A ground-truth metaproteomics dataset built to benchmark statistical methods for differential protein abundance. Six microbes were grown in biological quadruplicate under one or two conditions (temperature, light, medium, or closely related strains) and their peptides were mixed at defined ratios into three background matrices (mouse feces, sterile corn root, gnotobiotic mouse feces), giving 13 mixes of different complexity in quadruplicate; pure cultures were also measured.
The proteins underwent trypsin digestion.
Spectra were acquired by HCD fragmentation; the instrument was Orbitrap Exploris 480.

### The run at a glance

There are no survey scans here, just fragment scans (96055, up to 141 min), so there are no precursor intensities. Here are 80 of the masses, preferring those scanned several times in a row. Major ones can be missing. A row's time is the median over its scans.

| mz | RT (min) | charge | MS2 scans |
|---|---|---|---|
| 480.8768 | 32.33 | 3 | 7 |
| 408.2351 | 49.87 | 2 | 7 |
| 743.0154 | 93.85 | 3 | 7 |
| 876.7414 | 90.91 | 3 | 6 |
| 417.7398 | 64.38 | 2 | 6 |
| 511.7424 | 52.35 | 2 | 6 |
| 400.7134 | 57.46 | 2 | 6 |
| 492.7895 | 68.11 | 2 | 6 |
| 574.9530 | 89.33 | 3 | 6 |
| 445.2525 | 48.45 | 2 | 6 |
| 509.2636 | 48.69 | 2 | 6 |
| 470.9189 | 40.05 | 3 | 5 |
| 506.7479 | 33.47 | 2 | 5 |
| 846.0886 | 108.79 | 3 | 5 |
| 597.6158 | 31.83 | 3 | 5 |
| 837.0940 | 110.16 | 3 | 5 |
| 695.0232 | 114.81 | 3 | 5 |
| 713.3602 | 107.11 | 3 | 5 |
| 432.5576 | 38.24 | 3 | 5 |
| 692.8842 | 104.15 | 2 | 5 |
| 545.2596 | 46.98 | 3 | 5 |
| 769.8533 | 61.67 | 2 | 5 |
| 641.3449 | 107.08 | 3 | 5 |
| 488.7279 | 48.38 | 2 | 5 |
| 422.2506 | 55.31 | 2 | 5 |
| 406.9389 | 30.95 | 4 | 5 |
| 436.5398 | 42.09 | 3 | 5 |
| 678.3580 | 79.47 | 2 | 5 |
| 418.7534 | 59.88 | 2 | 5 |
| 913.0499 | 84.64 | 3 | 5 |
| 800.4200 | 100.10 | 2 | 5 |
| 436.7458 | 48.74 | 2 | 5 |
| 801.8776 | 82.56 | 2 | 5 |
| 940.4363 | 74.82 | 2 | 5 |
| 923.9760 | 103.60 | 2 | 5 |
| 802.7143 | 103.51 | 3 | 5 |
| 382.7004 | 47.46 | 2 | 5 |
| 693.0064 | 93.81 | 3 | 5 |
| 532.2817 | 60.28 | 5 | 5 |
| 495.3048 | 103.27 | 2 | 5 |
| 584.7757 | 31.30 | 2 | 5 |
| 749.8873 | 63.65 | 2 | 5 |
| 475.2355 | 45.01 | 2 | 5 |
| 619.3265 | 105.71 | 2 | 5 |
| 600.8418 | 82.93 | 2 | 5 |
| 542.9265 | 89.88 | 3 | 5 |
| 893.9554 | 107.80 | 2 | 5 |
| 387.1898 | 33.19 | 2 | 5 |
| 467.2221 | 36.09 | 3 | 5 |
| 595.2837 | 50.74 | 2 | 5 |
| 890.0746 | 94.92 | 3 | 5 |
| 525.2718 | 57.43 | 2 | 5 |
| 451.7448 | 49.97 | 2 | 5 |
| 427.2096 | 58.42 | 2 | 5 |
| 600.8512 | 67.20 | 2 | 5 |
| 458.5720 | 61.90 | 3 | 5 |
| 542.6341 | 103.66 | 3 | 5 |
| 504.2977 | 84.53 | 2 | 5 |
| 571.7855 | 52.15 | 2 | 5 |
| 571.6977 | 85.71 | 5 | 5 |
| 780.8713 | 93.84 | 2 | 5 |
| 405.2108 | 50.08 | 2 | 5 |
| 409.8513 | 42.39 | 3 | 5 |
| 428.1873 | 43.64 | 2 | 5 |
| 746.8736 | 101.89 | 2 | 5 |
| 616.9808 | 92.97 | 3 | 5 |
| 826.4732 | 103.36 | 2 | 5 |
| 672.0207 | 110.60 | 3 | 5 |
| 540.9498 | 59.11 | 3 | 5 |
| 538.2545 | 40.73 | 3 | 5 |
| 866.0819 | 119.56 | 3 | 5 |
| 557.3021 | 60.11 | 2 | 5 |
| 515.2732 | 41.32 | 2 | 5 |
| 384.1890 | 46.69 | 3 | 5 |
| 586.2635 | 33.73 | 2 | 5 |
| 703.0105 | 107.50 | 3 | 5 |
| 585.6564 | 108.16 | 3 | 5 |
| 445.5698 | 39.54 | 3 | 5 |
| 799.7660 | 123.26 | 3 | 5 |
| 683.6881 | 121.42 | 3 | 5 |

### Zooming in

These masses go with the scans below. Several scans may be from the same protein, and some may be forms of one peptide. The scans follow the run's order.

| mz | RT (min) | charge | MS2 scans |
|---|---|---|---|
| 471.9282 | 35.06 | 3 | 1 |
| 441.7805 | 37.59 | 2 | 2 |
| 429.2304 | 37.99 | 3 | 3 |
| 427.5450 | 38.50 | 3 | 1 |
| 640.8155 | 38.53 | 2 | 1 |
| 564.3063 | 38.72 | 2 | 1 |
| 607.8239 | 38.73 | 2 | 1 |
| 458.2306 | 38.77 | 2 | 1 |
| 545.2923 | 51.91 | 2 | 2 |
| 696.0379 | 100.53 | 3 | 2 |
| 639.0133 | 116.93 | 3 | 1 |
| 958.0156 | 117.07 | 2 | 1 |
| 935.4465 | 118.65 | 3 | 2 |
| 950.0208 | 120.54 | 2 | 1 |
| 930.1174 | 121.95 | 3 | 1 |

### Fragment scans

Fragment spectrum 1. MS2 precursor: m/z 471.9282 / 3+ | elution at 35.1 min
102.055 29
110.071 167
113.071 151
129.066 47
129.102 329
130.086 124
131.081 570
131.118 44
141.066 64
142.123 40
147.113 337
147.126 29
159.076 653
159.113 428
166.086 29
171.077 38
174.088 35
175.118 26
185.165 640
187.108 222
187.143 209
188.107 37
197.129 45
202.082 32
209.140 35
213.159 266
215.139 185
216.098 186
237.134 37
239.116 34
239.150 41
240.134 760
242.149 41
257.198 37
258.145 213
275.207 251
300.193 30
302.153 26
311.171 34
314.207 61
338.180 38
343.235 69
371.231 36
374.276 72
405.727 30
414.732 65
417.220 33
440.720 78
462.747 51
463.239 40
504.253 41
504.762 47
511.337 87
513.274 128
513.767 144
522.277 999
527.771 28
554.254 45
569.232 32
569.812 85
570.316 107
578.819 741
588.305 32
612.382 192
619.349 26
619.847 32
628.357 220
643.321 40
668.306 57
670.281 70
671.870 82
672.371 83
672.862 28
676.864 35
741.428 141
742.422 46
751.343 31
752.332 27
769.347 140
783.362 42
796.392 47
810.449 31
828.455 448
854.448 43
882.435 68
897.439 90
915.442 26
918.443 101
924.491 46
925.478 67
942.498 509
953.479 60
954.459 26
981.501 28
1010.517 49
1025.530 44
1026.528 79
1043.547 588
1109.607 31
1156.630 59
Plausible peptides:
1. ASVITNSETHVKK, probability 99%
From: Alcohol dehydrogenase 2 (RL3344, Q1MDZ6, Rhizobium johnstonii)
Marked peaks: 522.277 [y9^2] | 240.134 [b3-H2O] | 578.819 [y10^2] | 159.076 [b2] | 185.165 [VI-CO internal] | 1043.547 [y9] | 131.081 [a2] | 942.498 [y8] | 828.455 [y7] | 159.113 [SV-CO internal] | 147.113 [y1] | 129.102 [y1-H2O] | 213.159 [VI internal] | 275.207 [y2] | 187.108 [SV internal] | 628.357 [y11^2] | 258.145 [b3] | 187.143 [IT-CO internal] | 612.382 [y5] | 216.098 [TN internal] | 215.139 [IT internal] | 110.071 [imm H] | 513.767 [y9-NH3^2] | 741.428 [y6] | 513.274 [y9-H2O^2] | 130.086 [y1-NH3] | 570.316 [y10-H2O^2 M+1] | 511.337 [y4] | 569.812 [y10-H2O^2] | 672.371 [y12^2 M+1] | 671.870 [y12^2] | 1026.528 [y9-NH3] | 374.276 [y3] | 343.235 [a4] | 925.478 [y8-NH3] | 414.732 [y7^2] | 141.066 [b2-H2O] | 314.207 [VIT internal] | 1156.630 [y10] | 462.747 [y8-H2O^2] | 924.491 [y8-H2O] | 197.129 [IT-H2O internal] | 1025.530 [y9-H2O] | 463.239 [y8-NH3^2] | 338.180 [THV internal] | 237.134 [HV internal] | 257.198 [y2-H2O] | 371.231 [b4] | 209.140 [HV-CO internal] | 174.088 [NS-CO internal] | 239.116 [TH internal] | 202.082 [NS internal] | 619.847 [y11-H2O^2 M+1] | 810.449 [y7-H2O] | 405.727 [y7-H2O^2] | 300.193 [SVI internal] | 102.055 [imm E] | 619.349 [y11-H2O^2]

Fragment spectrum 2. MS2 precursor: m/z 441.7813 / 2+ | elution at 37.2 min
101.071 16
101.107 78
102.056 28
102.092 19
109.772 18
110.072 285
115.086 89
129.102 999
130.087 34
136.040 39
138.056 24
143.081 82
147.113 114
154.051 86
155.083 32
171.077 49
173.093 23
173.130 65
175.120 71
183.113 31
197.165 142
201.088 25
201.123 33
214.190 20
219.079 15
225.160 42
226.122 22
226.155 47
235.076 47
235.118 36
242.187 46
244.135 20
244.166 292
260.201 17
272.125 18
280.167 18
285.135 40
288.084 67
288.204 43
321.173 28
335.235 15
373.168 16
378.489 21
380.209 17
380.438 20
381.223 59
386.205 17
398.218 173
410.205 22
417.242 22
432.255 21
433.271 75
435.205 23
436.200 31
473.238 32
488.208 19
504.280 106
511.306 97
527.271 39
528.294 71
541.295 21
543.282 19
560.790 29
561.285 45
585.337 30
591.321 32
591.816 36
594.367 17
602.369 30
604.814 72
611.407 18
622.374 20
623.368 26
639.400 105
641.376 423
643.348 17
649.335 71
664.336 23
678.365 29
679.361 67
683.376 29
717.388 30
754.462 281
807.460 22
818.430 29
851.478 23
Plausible peptides:
1. KIIFHPK, probability 99%
From: Alcohol dehydrogenase 2 (RL3344, Q1MDZ6, Rhizobium johnstonii)
Marked peaks: 129.102 [y1-H2O] | 641.376 [y5] | 244.166 [y2] | 110.072 [imm H] | 754.462 [y6] | 398.218 [IFH internal] | 147.113 [y1] | 639.400 [b5] | 511.306 [IIFH internal] | 101.107 [a1] | 433.271 [parent-NH3^2] | 528.294 [y4] | 381.223 [y3] | 226.155 [y2-H2O] | 242.187 [b2] | 225.160 [b2-NH3] | 130.087 [y1-NH3] | 214.190 [a2] | 622.374 [b5-NH3] | 611.407 [a5]
Further peaks fit a co-eluting peptide: AAKDSPLHSEIR, charge 3, m/z 441.91; its peaks: 143.081 [b2] | 175.120 [y1] | 288.204 [y2] | 386.205 [b4] | 473.238 [b5] | 504.280 [y4] | 683.376 [b7] | 851.478 [y7]

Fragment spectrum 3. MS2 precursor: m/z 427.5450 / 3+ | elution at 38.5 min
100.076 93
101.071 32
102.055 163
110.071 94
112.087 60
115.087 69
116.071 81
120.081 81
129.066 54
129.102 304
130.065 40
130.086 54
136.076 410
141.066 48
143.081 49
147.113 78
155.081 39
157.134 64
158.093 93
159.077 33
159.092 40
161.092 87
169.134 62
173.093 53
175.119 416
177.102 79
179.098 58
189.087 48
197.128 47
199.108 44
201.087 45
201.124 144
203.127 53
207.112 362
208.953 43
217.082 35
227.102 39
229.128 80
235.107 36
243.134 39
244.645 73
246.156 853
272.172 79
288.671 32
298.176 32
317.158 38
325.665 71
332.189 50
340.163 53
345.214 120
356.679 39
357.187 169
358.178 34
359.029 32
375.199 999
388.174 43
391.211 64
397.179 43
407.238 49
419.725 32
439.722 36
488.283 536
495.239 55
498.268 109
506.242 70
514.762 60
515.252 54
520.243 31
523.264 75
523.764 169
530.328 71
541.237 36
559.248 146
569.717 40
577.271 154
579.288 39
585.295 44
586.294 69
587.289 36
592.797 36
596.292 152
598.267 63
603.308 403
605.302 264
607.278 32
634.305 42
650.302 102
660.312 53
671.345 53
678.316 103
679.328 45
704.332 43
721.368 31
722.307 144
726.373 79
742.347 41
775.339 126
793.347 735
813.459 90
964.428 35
Plausible peptides:
1. AYREGTDLEAR, probability 99%
From: Alcohol dehydrogenase 2 (RL3344, Q1MDZ6, Rhizobium johnstonii)
Marked peaks: 375.199 [y3] | 246.156 [y2] | 793.347 [b7] | 488.283 [y4] | 175.119 [y1] | 136.076 [imm Y] | 603.308 [y5] | 207.112 [a2] | 523.764 [y9^2] | 357.187 [y3-H2O] | 102.055 [imm E] | 577.271 [b5] | 596.292 [y10-H2O^2] | 775.339 [b7-H2O] | 678.316 [b6] | 158.093 [y1-NH3] | 229.128 [y2-NH3] | 244.645 [y4^2] | 391.211 [b3] | 112.087 [imm R-NH3] | 514.762 [y9-H2O^2] | 179.098 [y3-H2O^2] | 515.252 [y9-NH3^2] | 173.093 [EA-CO internal] | 660.312 [b6-H2O] | 189.087 [TD-CO internal] | 141.066 [GT-H2O internal] | 201.087 [EA internal] | 585.295 [y5-H2O] | 388.174 [b7-H2O^2] | 397.179 [b7^2] | 243.134 [LE internal] | 235.107 [b2] | 217.082 [TD internal] | 159.077 [GT internal]

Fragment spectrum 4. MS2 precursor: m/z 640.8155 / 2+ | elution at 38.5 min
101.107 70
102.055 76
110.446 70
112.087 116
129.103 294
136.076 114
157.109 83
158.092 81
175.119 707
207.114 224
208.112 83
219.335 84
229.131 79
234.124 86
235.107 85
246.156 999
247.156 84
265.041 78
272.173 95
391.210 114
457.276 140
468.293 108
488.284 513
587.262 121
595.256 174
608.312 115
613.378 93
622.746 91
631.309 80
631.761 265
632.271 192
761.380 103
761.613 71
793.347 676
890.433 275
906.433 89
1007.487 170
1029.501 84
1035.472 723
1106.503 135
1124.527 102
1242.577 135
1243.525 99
Same neutral mass as scan 3, at another charge and at about the same time. Recurring here: that scan's b2, b3, b7, y1, y2 and y4.
Plausible peptides:
1. AYREGTDLEAR, probability 99%
From: Alcohol dehydrogenase 2 (RL3344, Q1MDZ6, Rhizobium johnstonii)
Marked peaks: 246.156 [y2] | 1035.472 [b9] | 175.119 [y1] | 793.347 [b7] | 488.284 [y4] | 890.433 [y8] | 207.114 [a2] | 1106.503 [b10] | 112.087 [imm R-NH3] | 391.210 [b3] | 136.076 [imm Y] | 761.380 [y7] | 906.433 [b8] | 235.107 [b2] | 1029.501 [y9-NH3] | 157.109 [y1-H2O] | 158.092 [y1-NH3] | 229.131 [y2-NH3] | 102.055 [imm E]

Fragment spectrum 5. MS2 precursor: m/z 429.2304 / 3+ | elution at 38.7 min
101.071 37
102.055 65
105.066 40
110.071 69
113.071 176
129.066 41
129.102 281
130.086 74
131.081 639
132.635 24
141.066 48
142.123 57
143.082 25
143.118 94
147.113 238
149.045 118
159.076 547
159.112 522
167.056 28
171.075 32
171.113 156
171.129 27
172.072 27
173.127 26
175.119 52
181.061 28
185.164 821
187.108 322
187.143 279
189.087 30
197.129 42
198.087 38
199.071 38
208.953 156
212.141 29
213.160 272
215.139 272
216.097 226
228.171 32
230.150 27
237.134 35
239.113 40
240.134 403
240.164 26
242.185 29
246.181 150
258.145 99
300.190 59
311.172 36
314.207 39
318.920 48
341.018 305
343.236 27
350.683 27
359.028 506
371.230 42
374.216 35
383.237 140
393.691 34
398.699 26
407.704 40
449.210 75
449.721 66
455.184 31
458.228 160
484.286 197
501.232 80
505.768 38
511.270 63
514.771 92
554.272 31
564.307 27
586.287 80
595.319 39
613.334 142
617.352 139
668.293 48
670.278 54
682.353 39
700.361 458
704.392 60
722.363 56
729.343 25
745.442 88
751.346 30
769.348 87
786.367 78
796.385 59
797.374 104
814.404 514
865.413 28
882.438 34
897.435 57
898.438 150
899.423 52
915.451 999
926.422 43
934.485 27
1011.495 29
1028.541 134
Compared with scan 1, the neutral mass is about 128.09 Da lighter. The peaks in common include that scan's b2, b3, b4 and y1. Shifted by that mass: that scan's y3 to 246.181 (y2 here), y4 to 383.237 (y3 here), y5 to 484.286 (y4 here), y6 to 613.334 (y5 here), y7 to 700.361 (y6 here).
Plausible peptides:
1. ASVITNSETHVK, probability 99%
From: Alcohol dehydrogenase 2 (RL3344, Q1MDZ6, Rhizobium johnstonii)
Marked peaks: 915.451 [y8] | 185.164 [VI-CO internal] | 131.081 [a2] | 159.076 [b2] | 159.112 [SV-CO internal] | 814.404 [y7] | 700.361 [y6] | 240.134 [b3-H2O] | 187.108 [SV internal] | 129.102 [y1-H2O] | 187.143 [IT-CO internal] | 215.139 [IT internal] | 213.160 [VI internal] | 147.113 [y1] | 216.097 [TN internal] | 484.286 [y4] | 458.228 [y8^2] | 246.181 [y2] | 613.334 [y5] | 383.237 [y3] | 1028.541 [y9] | 797.374 [y7-NH3] | 258.145 [b3] | 514.771 [y9^2] | 130.086 [y1-NH3] | 110.071 [imm H] | 449.721 [y8-NH3^2] | 102.055 [imm E] | 796.385 [y7-H2O] | 300.190 [SVI internal] | 897.435 [y8-H2O] | 141.066 [b2-H2O] | 371.230 [b4] | 197.129 [IT-H2O internal] | 239.113 [TH internal] | 407.704 [y7^2] | 595.319 [y5-H2O] | 682.353 [y6-H2O] | 314.207 [VIT internal] | 198.087 [TN-H2O internal] | 505.768 [y9-H2O^2] | 237.134 [HV internal] | 228.171 [y2-H2O] | 230.150 [a3] | 350.683 [y6^2] | 343.236 [a4] | 564.307 [y10^2] | 398.699 [y7-H2O^2]
Further peaks fit a co-eluting peptide: LGLSQGAM[Oxidation]HGAAR, charge 3, m/z 428.89; its peaks: 171.113 [b2] | 175.119 [y1] | 374.216 [y4] | 511.270 [y5] | 729.343 [y7] | 786.367 [y8]

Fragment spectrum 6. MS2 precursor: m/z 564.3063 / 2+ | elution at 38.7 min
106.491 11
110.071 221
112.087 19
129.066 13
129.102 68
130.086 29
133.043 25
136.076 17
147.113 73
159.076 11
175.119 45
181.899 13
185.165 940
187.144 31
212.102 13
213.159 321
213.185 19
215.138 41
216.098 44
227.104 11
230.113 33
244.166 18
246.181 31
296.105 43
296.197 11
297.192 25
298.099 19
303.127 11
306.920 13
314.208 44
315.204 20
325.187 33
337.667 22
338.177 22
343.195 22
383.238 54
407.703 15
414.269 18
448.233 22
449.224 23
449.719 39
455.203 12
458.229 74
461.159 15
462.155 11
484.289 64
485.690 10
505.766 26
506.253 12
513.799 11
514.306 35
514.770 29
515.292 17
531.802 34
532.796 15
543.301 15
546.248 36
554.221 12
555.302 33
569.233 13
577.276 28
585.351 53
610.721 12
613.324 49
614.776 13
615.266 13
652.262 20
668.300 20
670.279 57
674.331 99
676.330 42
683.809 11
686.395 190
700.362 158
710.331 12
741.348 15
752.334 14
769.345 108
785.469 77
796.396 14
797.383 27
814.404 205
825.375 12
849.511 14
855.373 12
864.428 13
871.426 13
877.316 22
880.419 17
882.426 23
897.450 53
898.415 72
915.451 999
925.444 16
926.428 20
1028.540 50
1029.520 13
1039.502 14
Compared with scan 5, this peptide measures about 158.07 Da lighter. The peaks in common include that scan's y5, y6, y7, y7^2, y8, y8^2, y9 and y9^2. Shifted by that mass: that scan's b4 to 213.159 (b2 here).
Plausible peptides:
1. VITNSETHVK, probability 99%
From: Alcohol dehydrogenase 2 (RL3344, Q1MDZ6, Rhizobium johnstonii)
Marked peaks: 915.451 [y8] | 185.165 [a2] | 213.159 [b2] | 110.071 [imm H] | 814.404 [y7] | 700.362 [y6] | 458.229 [y8^2] | 147.113 [y1] | 898.415 [y8-NH3] | 129.102 [y1-H2O] | 484.289 [y4] | 383.238 [y3] | 897.450 [y8-H2O] | 1028.540 [y9] | 613.324 [y5] | 216.098 [TN internal] | 314.208 [b3] | 215.138 [IT internal] | 449.719 [y8-NH3^2] | 555.302 [parent-H2O^2] | 187.144 [IT-CO internal] | 246.181 [y2] | 130.086 [y1-NH3] | 514.770 [y9^2] | 797.383 [y7-NH3] | 505.766 [y9-H2O^2] | 882.426 [b8] | 449.224 [y8-H2O^2] | 515.292 [b5] | 407.703 [y7^2] | 796.396 [y7-H2O] | 864.428 [b8-H2O] | 506.253 [y9-NH3^2] | 296.197 [b3-H2O] | 303.127 [TNS internal]

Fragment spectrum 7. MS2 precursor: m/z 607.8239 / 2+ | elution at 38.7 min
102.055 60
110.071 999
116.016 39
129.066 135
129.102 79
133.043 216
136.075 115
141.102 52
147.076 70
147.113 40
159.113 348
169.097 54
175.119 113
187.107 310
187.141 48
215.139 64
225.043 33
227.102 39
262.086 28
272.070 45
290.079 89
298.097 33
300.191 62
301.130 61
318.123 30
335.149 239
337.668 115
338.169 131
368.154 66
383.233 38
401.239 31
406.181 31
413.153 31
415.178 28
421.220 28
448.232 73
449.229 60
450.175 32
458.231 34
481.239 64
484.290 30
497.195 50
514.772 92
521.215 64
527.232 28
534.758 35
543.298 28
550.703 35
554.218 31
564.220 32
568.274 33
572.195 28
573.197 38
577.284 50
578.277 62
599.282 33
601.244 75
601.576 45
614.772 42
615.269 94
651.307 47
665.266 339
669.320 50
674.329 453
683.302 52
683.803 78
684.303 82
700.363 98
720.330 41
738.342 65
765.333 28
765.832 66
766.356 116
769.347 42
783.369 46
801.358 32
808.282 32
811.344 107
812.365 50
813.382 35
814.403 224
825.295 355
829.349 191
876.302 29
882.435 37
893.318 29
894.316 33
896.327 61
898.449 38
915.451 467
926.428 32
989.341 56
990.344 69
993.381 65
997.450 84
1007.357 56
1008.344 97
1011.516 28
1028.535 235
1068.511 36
Against scan 5, the neutral mass is about 71.04 Da lighter. Shared peaks include that scan's y1, y4, y6, y7, y8, y8^2, y9 and y9^2. Shifted by that mass: scan 5's b3 to 187.107 (b2 here), b4 to 300.191 (b3 here).
Plausible peptides:
1. SVITNSETHVK, probability 99%
From: Alcohol dehydrogenase 2 (RL3344, Q1MDZ6, Rhizobium johnstonii)
Marked peaks: 110.071 [imm H] | 915.451 [y8] | 159.113 [a2] | 187.107 [b2] | 1028.535 [y9] | 814.403 [y7] | 700.363 [y6] | 514.772 [y9^2] | 129.102 [y1-H2O] | 368.154 [ETH internal] | 300.191 [b3] | 102.055 [imm E] | 449.229 [y8-H2O^2] | 169.097 [b2-H2O] | 147.113 [y1] | 458.231 [y8^2] | 401.239 [b4] | 484.290 [y4] | 1011.516 [y9-NH3]

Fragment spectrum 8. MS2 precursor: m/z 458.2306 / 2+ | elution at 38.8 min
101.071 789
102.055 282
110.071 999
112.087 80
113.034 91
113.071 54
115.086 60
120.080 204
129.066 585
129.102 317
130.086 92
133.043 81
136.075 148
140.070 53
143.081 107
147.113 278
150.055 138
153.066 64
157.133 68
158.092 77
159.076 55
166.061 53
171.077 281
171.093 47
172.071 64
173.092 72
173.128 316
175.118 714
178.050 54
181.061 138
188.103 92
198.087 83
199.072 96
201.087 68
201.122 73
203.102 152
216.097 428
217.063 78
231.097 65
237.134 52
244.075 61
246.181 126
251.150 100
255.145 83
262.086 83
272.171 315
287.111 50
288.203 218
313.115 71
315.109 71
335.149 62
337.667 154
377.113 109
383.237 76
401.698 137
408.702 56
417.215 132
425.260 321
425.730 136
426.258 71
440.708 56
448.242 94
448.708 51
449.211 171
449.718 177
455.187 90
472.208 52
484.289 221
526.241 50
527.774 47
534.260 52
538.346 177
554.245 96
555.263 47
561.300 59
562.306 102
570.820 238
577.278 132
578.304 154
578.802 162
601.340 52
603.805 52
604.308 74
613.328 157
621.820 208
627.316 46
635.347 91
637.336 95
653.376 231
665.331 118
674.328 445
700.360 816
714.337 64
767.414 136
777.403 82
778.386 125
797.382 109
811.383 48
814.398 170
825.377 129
Relative to scan 6, the neutral mass is about 212.15 Da lighter. The peaks in common include scan 6's y1, y2, y3, y4, y5, y6 and y7.
Plausible peptides:
1. TNSETHVK, probability 99%
From: Alcohol dehydrogenase 2 (RL3344, Q1MDZ6, Rhizobium johnstonii)
Marked peaks: 110.071 [imm H] | 700.360 [y6] | 216.097 [b2] | 129.102 [y1-H2O] | 102.055 [imm E] | 147.113 [y1] | 484.289 [y4] | 449.718 [parent-NH3^2] | 814.398 [y7] | 613.328 [y5] | 246.181 [y2] | 797.382 [y7-NH3] | 199.072 [b2-NH3] | 130.086 [y1-NH3] | 188.103 [a2] | 455.187 [SETH internal] | 198.087 [b2-H2O] | 383.237 [y3]

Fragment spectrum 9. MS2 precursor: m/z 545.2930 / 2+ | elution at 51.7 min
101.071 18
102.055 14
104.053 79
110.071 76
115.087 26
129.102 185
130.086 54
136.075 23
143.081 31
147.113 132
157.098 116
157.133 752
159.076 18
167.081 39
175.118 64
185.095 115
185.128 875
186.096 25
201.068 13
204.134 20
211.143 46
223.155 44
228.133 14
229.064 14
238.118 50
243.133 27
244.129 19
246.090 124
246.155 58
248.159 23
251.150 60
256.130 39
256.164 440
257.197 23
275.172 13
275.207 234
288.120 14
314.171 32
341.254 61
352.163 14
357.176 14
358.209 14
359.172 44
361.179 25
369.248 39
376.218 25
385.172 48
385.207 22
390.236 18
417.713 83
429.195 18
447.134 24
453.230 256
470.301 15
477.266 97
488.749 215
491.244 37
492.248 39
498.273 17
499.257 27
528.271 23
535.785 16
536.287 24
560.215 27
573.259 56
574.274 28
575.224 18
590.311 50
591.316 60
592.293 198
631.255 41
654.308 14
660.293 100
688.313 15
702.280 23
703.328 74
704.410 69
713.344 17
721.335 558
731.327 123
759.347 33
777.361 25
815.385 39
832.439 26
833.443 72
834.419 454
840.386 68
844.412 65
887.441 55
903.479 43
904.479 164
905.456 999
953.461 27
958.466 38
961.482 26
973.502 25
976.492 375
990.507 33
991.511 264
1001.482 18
Plausible peptides: none found
Some peaks fit a peptide that may have been co-isolated: MNLASPDDAR, charge 2, m/z 545.25; its peaks: 175.118 [y1] | 246.090 [b2] | 246.155 [y2] | 359.172 [b3] | 573.259 [y5] | 660.293 [y6] | 731.327 [y7] | 844.412 [y8] | 958.466 [y9]

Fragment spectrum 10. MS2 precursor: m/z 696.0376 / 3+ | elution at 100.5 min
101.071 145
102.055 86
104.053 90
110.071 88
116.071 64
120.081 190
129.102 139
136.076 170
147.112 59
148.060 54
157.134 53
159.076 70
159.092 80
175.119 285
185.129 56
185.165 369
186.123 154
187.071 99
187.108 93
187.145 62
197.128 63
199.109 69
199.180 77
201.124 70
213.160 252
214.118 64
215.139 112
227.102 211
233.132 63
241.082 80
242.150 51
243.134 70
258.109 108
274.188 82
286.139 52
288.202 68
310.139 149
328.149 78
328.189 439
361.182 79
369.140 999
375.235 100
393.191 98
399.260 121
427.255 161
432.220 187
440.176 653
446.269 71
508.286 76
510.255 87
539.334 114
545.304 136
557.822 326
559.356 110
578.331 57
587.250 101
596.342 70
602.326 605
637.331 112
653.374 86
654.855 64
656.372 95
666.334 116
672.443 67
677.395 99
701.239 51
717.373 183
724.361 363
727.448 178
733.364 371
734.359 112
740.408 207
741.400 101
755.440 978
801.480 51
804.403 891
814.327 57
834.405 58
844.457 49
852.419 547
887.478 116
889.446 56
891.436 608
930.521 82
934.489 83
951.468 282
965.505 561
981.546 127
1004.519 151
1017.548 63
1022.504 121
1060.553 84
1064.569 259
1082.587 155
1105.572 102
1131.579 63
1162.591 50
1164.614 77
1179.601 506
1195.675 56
Plausible peptides:
1. LRSELGVPETLSAMGIAADR, probability 99%
From: Alcohol dehydrogenase 2 (RL3344, Q1MDZ6, Rhizobium johnstonii)
Marked peaks: 755.440 [b7] | 804.403 [y8] | 891.436 [y9] | 602.326 [y6] | 733.364 [y7] | 175.119 [y1] | 1064.569 [b10-H2O] | 432.220 [y4] | 727.448 [a7] | 1082.587 [b10] | 1004.519 [y10] | 310.139 [PET-H2O internal] | 545.304 [y5] | 666.334 [y13^2] | 258.109 [AAD internal] | 1105.572 [y11] | 656.372 [b6] | 104.053 [imm M] | 102.055 [imm E] | 361.182 [y3] | 328.149 [PET internal] | 1195.675 [b11] | 242.150 [GIA internal]
Further peaks fit a co-eluting peptide: VLDVLQSEGYIR, charge 2, m/z 696.38; its peaks: 213.160 [b2] | 288.202 [y2] | 328.189 [b3] | 427.255 [b4] | 508.286 [y4] | 637.331 [y5] | 724.361 [y6] | 852.419 [y7] | 965.505 [y8] | 1179.601 [y10]

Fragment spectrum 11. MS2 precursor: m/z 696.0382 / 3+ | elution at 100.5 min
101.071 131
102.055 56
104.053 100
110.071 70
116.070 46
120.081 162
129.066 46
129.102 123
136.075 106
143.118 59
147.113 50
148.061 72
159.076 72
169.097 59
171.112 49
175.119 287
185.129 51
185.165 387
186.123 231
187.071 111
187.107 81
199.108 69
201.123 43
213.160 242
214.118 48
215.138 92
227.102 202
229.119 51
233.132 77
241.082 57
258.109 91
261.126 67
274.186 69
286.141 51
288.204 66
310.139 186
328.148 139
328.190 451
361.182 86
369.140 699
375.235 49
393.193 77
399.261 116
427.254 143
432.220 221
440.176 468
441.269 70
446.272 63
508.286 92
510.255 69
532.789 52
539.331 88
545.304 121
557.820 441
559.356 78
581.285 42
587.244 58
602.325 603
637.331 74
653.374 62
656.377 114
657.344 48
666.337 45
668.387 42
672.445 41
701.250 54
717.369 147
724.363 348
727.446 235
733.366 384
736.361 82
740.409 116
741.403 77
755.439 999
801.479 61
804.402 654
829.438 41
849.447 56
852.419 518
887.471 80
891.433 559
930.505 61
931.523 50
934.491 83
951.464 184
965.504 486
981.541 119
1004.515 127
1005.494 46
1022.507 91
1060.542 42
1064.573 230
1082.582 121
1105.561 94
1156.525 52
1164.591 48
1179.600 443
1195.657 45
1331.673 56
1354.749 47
The same precursor as scan 10 and at about the same time. Shared peaks include scan 10's y5, y6, y7, y8, y9, y10, y11 and y13^2.
Plausible peptides:
1. LRSELGVPETLSAMGIAADR, probability 99%
From: Alcohol dehydrogenase 2 (RL3344, Q1MDZ6, Rhizobium johnstonii)
Marked peaks: 755.439 [b7] | 804.402 [y8] | 602.325 [y6] | 891.433 [y9] | 733.366 [y7] | 175.119 [y1] | 727.446 [a7] | 1064.573 [b10-H2O] | 432.220 [y4] | 310.139 [PET-H2O internal] | 328.148 [PET internal] | 1004.515 [y10] | 1082.582 [b10] | 545.304 [y5] | 981.541 [b9] | 656.377 [b6] | 104.053 [imm M] | 1105.561 [y11] | 258.109 [AAD internal] | 361.182 [y3] | 102.055 [imm E] | 532.789 [b10-H2O^2] | 1195.657 [b11] | 666.337 [y13^2]
Further peaks fit a co-eluting peptide: VLDVLQSEGYIR, charge 2, m/z 696.38; its peaks: 213.160 [b2] | 288.204 [y2] | 427.254 [b4] | 508.286 [y4] | 637.331 [y5] | 724.363 [y6] | 852.419 [y7] | 965.504 [y8] | 1179.600 [y10]

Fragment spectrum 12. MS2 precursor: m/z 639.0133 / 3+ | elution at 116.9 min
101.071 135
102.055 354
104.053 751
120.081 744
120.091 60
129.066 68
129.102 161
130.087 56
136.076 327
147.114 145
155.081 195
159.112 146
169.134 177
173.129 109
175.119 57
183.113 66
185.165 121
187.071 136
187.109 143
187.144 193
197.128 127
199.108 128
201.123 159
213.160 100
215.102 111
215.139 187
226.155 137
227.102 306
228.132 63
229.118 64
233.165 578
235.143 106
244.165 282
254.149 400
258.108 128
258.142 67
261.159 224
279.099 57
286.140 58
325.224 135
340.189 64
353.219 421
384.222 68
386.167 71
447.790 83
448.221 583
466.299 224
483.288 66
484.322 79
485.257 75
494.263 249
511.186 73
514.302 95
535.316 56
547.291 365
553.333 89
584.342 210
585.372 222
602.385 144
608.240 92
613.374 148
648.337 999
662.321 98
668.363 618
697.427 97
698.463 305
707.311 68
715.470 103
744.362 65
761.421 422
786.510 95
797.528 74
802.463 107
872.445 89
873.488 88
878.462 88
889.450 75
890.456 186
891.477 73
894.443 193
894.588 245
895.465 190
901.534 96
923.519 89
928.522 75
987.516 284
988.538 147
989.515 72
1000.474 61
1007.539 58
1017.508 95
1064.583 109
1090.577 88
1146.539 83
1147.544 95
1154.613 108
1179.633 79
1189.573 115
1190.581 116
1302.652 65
Plausible peptides:
1. FLPGVVISDPELTVGM[Oxidation]PK, probability 99%
From: Alcohol dehydrogenase 2 (RL3344, Q1MDZ6, Rhizobium johnstonii)
Marked peaks: 648.337 [y6] | 104.053 [imm M] | 120.081 [imm F] | 448.221 [y4] | 233.165 [a2] | 761.421 [y7] | 353.219 [PGVV internal] | 254.149 [PGV internal] | 547.291 [y5] | 102.055 [imm E] | 987.516 [y9] | 244.165 [y2] | 494.263 [y9^2] | 261.159 [b2] | 466.299 [PGVVI internal] | 585.372 [a6] | 584.342 [y6-CH4SO] | 890.456 [y8] | 129.102 [y1-H2O] | 613.374 [b6] | 147.114 [y1] | 226.155 [y2-H2O] | 1190.581 [y11 M+1] | 1189.573 [y11] | 1154.613 [b11] | 697.427 [y7-CH4SO] | 514.302 [b5] | 872.445 [y8-H2O] | 923.519 [y9-CH4SO] | 553.333 [PGVVIS internal] | 485.257 [y9-H2O^2] | 928.522 [b9] | 384.222 [y4-CH4SO] | 258.142 [TVG internal] | 483.288 [y5-CH4SO] | 1302.652 [y12] | 340.189 [PEL internal] | 130.087 [y1-NH3]

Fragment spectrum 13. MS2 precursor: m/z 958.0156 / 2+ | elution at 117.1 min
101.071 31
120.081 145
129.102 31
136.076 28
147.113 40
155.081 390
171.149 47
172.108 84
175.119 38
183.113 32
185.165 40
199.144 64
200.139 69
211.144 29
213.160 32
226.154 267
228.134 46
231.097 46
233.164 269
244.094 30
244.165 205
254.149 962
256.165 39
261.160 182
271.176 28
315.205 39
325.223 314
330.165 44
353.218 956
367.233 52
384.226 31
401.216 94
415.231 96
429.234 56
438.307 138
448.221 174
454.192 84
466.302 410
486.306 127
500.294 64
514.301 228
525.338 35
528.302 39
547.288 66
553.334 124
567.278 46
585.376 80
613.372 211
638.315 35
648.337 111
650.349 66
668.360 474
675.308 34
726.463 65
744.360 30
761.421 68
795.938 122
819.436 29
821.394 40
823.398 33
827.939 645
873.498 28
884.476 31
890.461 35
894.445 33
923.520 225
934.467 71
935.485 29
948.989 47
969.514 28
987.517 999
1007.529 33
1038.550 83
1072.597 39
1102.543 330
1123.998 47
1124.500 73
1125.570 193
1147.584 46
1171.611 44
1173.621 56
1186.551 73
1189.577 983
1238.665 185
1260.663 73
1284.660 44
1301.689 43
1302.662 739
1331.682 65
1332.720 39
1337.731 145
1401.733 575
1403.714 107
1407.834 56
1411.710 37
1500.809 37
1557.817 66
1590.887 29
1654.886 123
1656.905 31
The same neutral mass as scan 12, at another charge and at about the same time. Recurring here: scan 12's y4, y5, y6, y7, y8, y9, y11 and y12.
Plausible peptides:
1. FLPGVVISDPELTVGM[Oxidation]PK, probability 99%
From: Alcohol dehydrogenase 2 (RL3344, Q1MDZ6, Rhizobium johnstonii)
Marked peaks: 987.517 [y9] | 1189.577 [y11] | 254.149 [PGV internal] | 353.218 [PGVV internal] | 1302.662 [y12] | 827.939 [y16^2] | 1401.733 [y13] | 466.302 [PGVVI internal] | 155.081 [PG internal] | 1102.543 [y10] | 233.164 [a2] | 226.154 [y2-H2O] | 514.301 [b5] | 923.520 [y9-CH4SO] | 613.372 [b6] | 244.165 [y2] | 1125.570 [y11-CH4SO] | 1238.665 [y12-CH4SO] | 261.160 [b2] | 448.221 [y4] | 1337.731 [y13-CH4SO] | 120.081 [imm F] | 486.306 [a5] | 553.334 [PGVVIS internal] | 795.938 [y16-CH4SO^2] | 648.337 [y6] | 415.231 [b4] | 1038.550 [y10-CH4SO] | 585.376 [a6] | 761.421 [y7] | 1557.817 [y15] | 547.288 [y5] | 199.144 [VV internal] | 367.233 [LPGV internal] | 171.149 [VV-CO internal] | 1284.660 [y12-H2O] | 185.165 [VI-CO internal] | 147.113 [y1] | 256.165 [GVV internal] | 890.461 [y8] | 213.160 [VI internal] | 384.226 [y4-CH4SO] | 884.476 [y17^2] | 129.102 [y1-H2O] | 211.144 [LP internal] | 969.514 [y9-H2O]

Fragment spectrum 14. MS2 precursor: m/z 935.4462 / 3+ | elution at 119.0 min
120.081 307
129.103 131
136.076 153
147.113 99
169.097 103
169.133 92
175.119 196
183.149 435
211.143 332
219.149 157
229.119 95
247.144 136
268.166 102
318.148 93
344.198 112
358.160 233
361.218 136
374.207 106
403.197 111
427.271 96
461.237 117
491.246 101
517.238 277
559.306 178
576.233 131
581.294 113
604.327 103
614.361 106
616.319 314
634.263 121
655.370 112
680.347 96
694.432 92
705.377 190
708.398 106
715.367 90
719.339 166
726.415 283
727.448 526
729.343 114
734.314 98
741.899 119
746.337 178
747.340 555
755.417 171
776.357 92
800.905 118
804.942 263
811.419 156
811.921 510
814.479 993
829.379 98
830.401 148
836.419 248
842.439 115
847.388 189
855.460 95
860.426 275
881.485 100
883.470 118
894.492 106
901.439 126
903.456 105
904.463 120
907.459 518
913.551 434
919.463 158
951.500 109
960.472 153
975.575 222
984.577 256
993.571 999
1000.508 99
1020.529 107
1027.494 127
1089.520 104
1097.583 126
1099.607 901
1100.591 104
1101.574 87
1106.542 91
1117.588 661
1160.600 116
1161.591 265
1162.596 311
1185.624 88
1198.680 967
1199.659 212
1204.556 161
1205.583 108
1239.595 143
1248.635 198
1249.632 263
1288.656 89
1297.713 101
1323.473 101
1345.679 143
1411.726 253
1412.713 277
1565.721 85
Plausible peptides:
1. IDELSAM[Oxidation]AIEDPSAGGNPIAMTLENTK, probability 99%
From: Alcohol dehydrogenase 2 (RL3344, Q1MDZ6, Rhizobium johnstonii)
Marked peaks: 1117.588 [y10] | 907.459 [y8] | 616.319 [y11^2] | 836.419 [y7] | 358.160 [b3] | 705.377 [y6] | 847.388 [b8] | 559.306 [y10^2] | 1204.556 [b11] | 960.472 [b9] | 1345.679 [y13] | 129.103 [y1-H2O] | 800.905 [y16^2] | 344.198 [y3-H2O] | 1020.529 [y9] | 1089.520 [b10] | 604.327 [y5] | 491.246 [y4] | 147.113 [y1] | 829.379 [b8-H2O] | 229.119 [b2] | 776.357 [b7] | 1288.656 [y12]

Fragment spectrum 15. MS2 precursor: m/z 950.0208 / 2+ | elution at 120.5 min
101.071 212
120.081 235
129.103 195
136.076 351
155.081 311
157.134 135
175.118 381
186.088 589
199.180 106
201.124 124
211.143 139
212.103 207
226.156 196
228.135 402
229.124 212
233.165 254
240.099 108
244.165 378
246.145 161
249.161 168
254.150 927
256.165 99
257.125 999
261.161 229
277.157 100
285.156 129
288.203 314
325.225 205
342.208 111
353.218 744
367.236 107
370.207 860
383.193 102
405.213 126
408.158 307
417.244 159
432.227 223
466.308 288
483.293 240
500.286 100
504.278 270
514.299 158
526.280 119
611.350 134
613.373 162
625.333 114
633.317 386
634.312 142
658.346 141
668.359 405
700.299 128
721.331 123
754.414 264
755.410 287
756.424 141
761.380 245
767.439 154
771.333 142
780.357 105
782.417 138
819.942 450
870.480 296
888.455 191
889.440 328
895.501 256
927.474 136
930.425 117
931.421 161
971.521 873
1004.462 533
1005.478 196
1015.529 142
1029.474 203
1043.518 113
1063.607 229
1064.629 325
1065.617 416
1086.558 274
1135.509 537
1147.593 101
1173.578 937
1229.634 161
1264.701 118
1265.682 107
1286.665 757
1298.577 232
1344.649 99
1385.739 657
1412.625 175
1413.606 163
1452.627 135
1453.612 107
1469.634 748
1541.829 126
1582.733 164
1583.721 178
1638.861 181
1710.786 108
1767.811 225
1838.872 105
Compared with scan 13, this peptide measures about 15.99 Da lighter. The peaks in common include that scan's b2, b5, b6 and y2. Shifted by that mass: scan 13's y4 to 432.227, y9 to 971.521, y10 to 1086.558, y11 to 1173.578, y12 to 1286.665.
Plausible peptides:
1. FLPGVVISDPELTVGMPK, probability 99%
From: Alcohol dehydrogenase 2 (RL3344, Q1MDZ6, Rhizobium johnstonii)
Marked peaks: 1173.578 [y11] | 254.150 [PGV internal] | 971.521 [y9] | 1286.665 [y12] | 353.218 [PGVV internal] | 1385.739 [y13] | 819.942 [y16^2] | 244.165 [y2] | 1086.558 [y10] | 233.165 [a2] | 120.081 [imm F] | 261.161 [b2] | 432.227 [y4] | 226.156 [y2-H2O] | 129.103 [y1-H2O] | 1638.861 [y16] | 613.373 [b6] | 514.299 [b5] | 1541.829 [y15] | 367.236 [LPGV internal] | 256.165 [GVV internal]
Further peaks fit a co-eluting peptide: NAALIGAGVGALAGGAIGNYMDQQESELR, charge 3, m/z 949.47; its peaks: 175.118 [y1] | 186.088 [b2] | 257.125 [b3] | 288.203 [y2] | 370.207 [b4] | 417.244 [y3] | 483.293 [b5] | 504.278 [y4] | 611.350 [b7] | 633.317 [y5] | 761.380 [y6] | 767.439 [b9] | 889.440 [y7] | 895.501 [b11] | 1004.462 [y8] | 1135.509 [y9] | 1264.701 [b16] | 1469.634 [y12]

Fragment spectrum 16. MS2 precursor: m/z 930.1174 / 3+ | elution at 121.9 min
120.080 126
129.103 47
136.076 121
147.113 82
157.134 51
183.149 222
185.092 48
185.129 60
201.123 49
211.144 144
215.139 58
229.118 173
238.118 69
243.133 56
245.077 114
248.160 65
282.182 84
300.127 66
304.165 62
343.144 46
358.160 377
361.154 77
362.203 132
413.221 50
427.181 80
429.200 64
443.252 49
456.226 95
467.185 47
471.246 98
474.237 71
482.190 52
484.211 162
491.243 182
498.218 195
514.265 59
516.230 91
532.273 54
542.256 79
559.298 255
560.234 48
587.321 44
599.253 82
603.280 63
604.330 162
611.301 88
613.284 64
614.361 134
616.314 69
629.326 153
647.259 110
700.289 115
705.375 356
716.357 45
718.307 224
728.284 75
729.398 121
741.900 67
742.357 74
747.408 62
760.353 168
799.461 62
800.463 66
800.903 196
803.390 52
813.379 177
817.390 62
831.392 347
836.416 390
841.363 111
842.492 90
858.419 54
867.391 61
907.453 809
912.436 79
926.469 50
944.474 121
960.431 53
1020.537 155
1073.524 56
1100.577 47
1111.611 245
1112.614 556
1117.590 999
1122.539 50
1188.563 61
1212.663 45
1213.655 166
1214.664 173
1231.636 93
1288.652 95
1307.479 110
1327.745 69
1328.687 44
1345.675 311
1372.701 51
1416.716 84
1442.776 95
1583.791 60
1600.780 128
Against scan 14, the neutral mass is about 15.99 Da lighter. The peaks in common include that scan's y8, y9, y10, y10^2, y11^2, y12, y13 and y16^2. Shifted by that mass: that scan's b7 to 760.353, b8 to 831.392, b9 to 944.474, b10 to 1073.524.
Plausible peptides:
1. IDELSAMAIEDPSAGGNPIAMTLENTK, probability 99%
From: Alcohol dehydrogenase 2 (RL3344, Q1MDZ6, Rhizobium johnstonii)
Marked peaks: 1117.590 [y10] | 907.453 [y8] | 836.416 [y7] | 358.160 [b3] | 705.375 [y6] | 831.392 [b8] | 1345.675 [y13] | 559.298 [y10^2] | 183.149 [PI-CO internal] | 800.903 [y16^2] | 491.243 [y4] | 813.379 [b8-H2O] | 229.118 [b2] | 760.353 [b7] | 604.330 [y5] | 484.211 [PSAGGN internal] | 1020.537 [y9] | 211.144 [PI internal] | 362.203 [y3] | 1600.780 [y16] | 944.474 [b9] | 245.077 [DE internal] | 471.246 [b4] | 1288.652 [y12] | 1231.636 [y11] | 611.301 [b6-H2O] | 1416.716 [y14] | 282.182 [PIA internal] | 147.113 [y1] | 361.154 [SAMA internal] | 616.314 [y11^2] | 248.160 [y2] | 429.200 [AIED internal] | 185.129 [AI internal] | 514.265 [PIAMT internal] | 215.139 [TL internal] | 243.133 [EL internal] | 1073.524 [b10] | 858.419 [y17^2] | 803.390 [a8] | 157.134 [AI-CO internal] | 413.221 [PIAM internal] | 926.469 [b9-H2O] | 201.123 [a2] | 443.252 [a4] | 185.092 [PS internal] | 129.103 [y1-H2O]
Further peaks fit a co-eluting peptide: VGFLDLTPSQPTVDVLR, charge 2, m/z 929.01; its peaks: 304.165 [b3] | 532.273 [b5] | 799.461 [y7] | 1111.611 [y10] | 1212.663 [y11]

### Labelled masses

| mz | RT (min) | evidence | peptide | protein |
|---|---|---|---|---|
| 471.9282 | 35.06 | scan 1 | ASVITNSETHVKK | Alcohol dehydrogenase 2 (Q1MDZ6) |
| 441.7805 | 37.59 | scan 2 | KIIFHPK | Alcohol dehydrogenase 2 (Q1MDZ6) |
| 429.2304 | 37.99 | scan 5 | ASVITNSETHVK | Alcohol dehydrogenase 2 (Q1MDZ6) |
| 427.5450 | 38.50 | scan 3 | AYREGTDLEAR | Alcohol dehydrogenase 2 (Q1MDZ6) |
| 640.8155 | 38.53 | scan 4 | AYREGTDLEAR | Alcohol dehydrogenase 2 (Q1MDZ6) |
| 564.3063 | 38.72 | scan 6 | VITNSETHVK | Alcohol dehydrogenase 2 (Q1MDZ6) |
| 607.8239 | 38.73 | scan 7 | SVITNSETHVK | Alcohol dehydrogenase 2 (Q1MDZ6) |
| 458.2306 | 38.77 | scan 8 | TNSETHVK | Alcohol dehydrogenase 2 (Q1MDZ6) |
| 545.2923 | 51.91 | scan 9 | unlabelled | - |
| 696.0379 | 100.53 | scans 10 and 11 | LRSELGVPETLSAMGIAADR | Alcohol dehydrogenase 2 (Q1MDZ6) |
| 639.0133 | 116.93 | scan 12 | FLPGVVISDPELTVGM[Oxidation]PK | Alcohol dehydrogenase 2 (Q1MDZ6) |
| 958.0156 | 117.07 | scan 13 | FLPGVVISDPELTVGM[Oxidation]PK | Alcohol dehydrogenase 2 (Q1MDZ6) |
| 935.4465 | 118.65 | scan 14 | IDELSAM[Oxidation]AIEDPSAGGNPIAMTLENTK | Alcohol dehydrogenase 2 (Q1MDZ6) |
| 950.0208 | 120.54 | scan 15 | FLPGVVISDPELTVGMPK | Alcohol dehydrogenase 2 (Q1MDZ6) |
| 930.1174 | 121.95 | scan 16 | IDELSAMAIEDPSAGGNPIAMTLENTK | Alcohol dehydrogenase 2 (Q1MDZ6) |

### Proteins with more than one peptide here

- Scans 1, 2, 3, 4, 5, 6, 7, 8, 10, 11, 12, 13, 14, 15 and 16: 10 peptides of Alcohol dehydrogenase 2 (RL3344, Q1MDZ6, Rhizobium johnstonii). These scans cover residues 157-193, 238-248 and 330-376 of its 383 residues.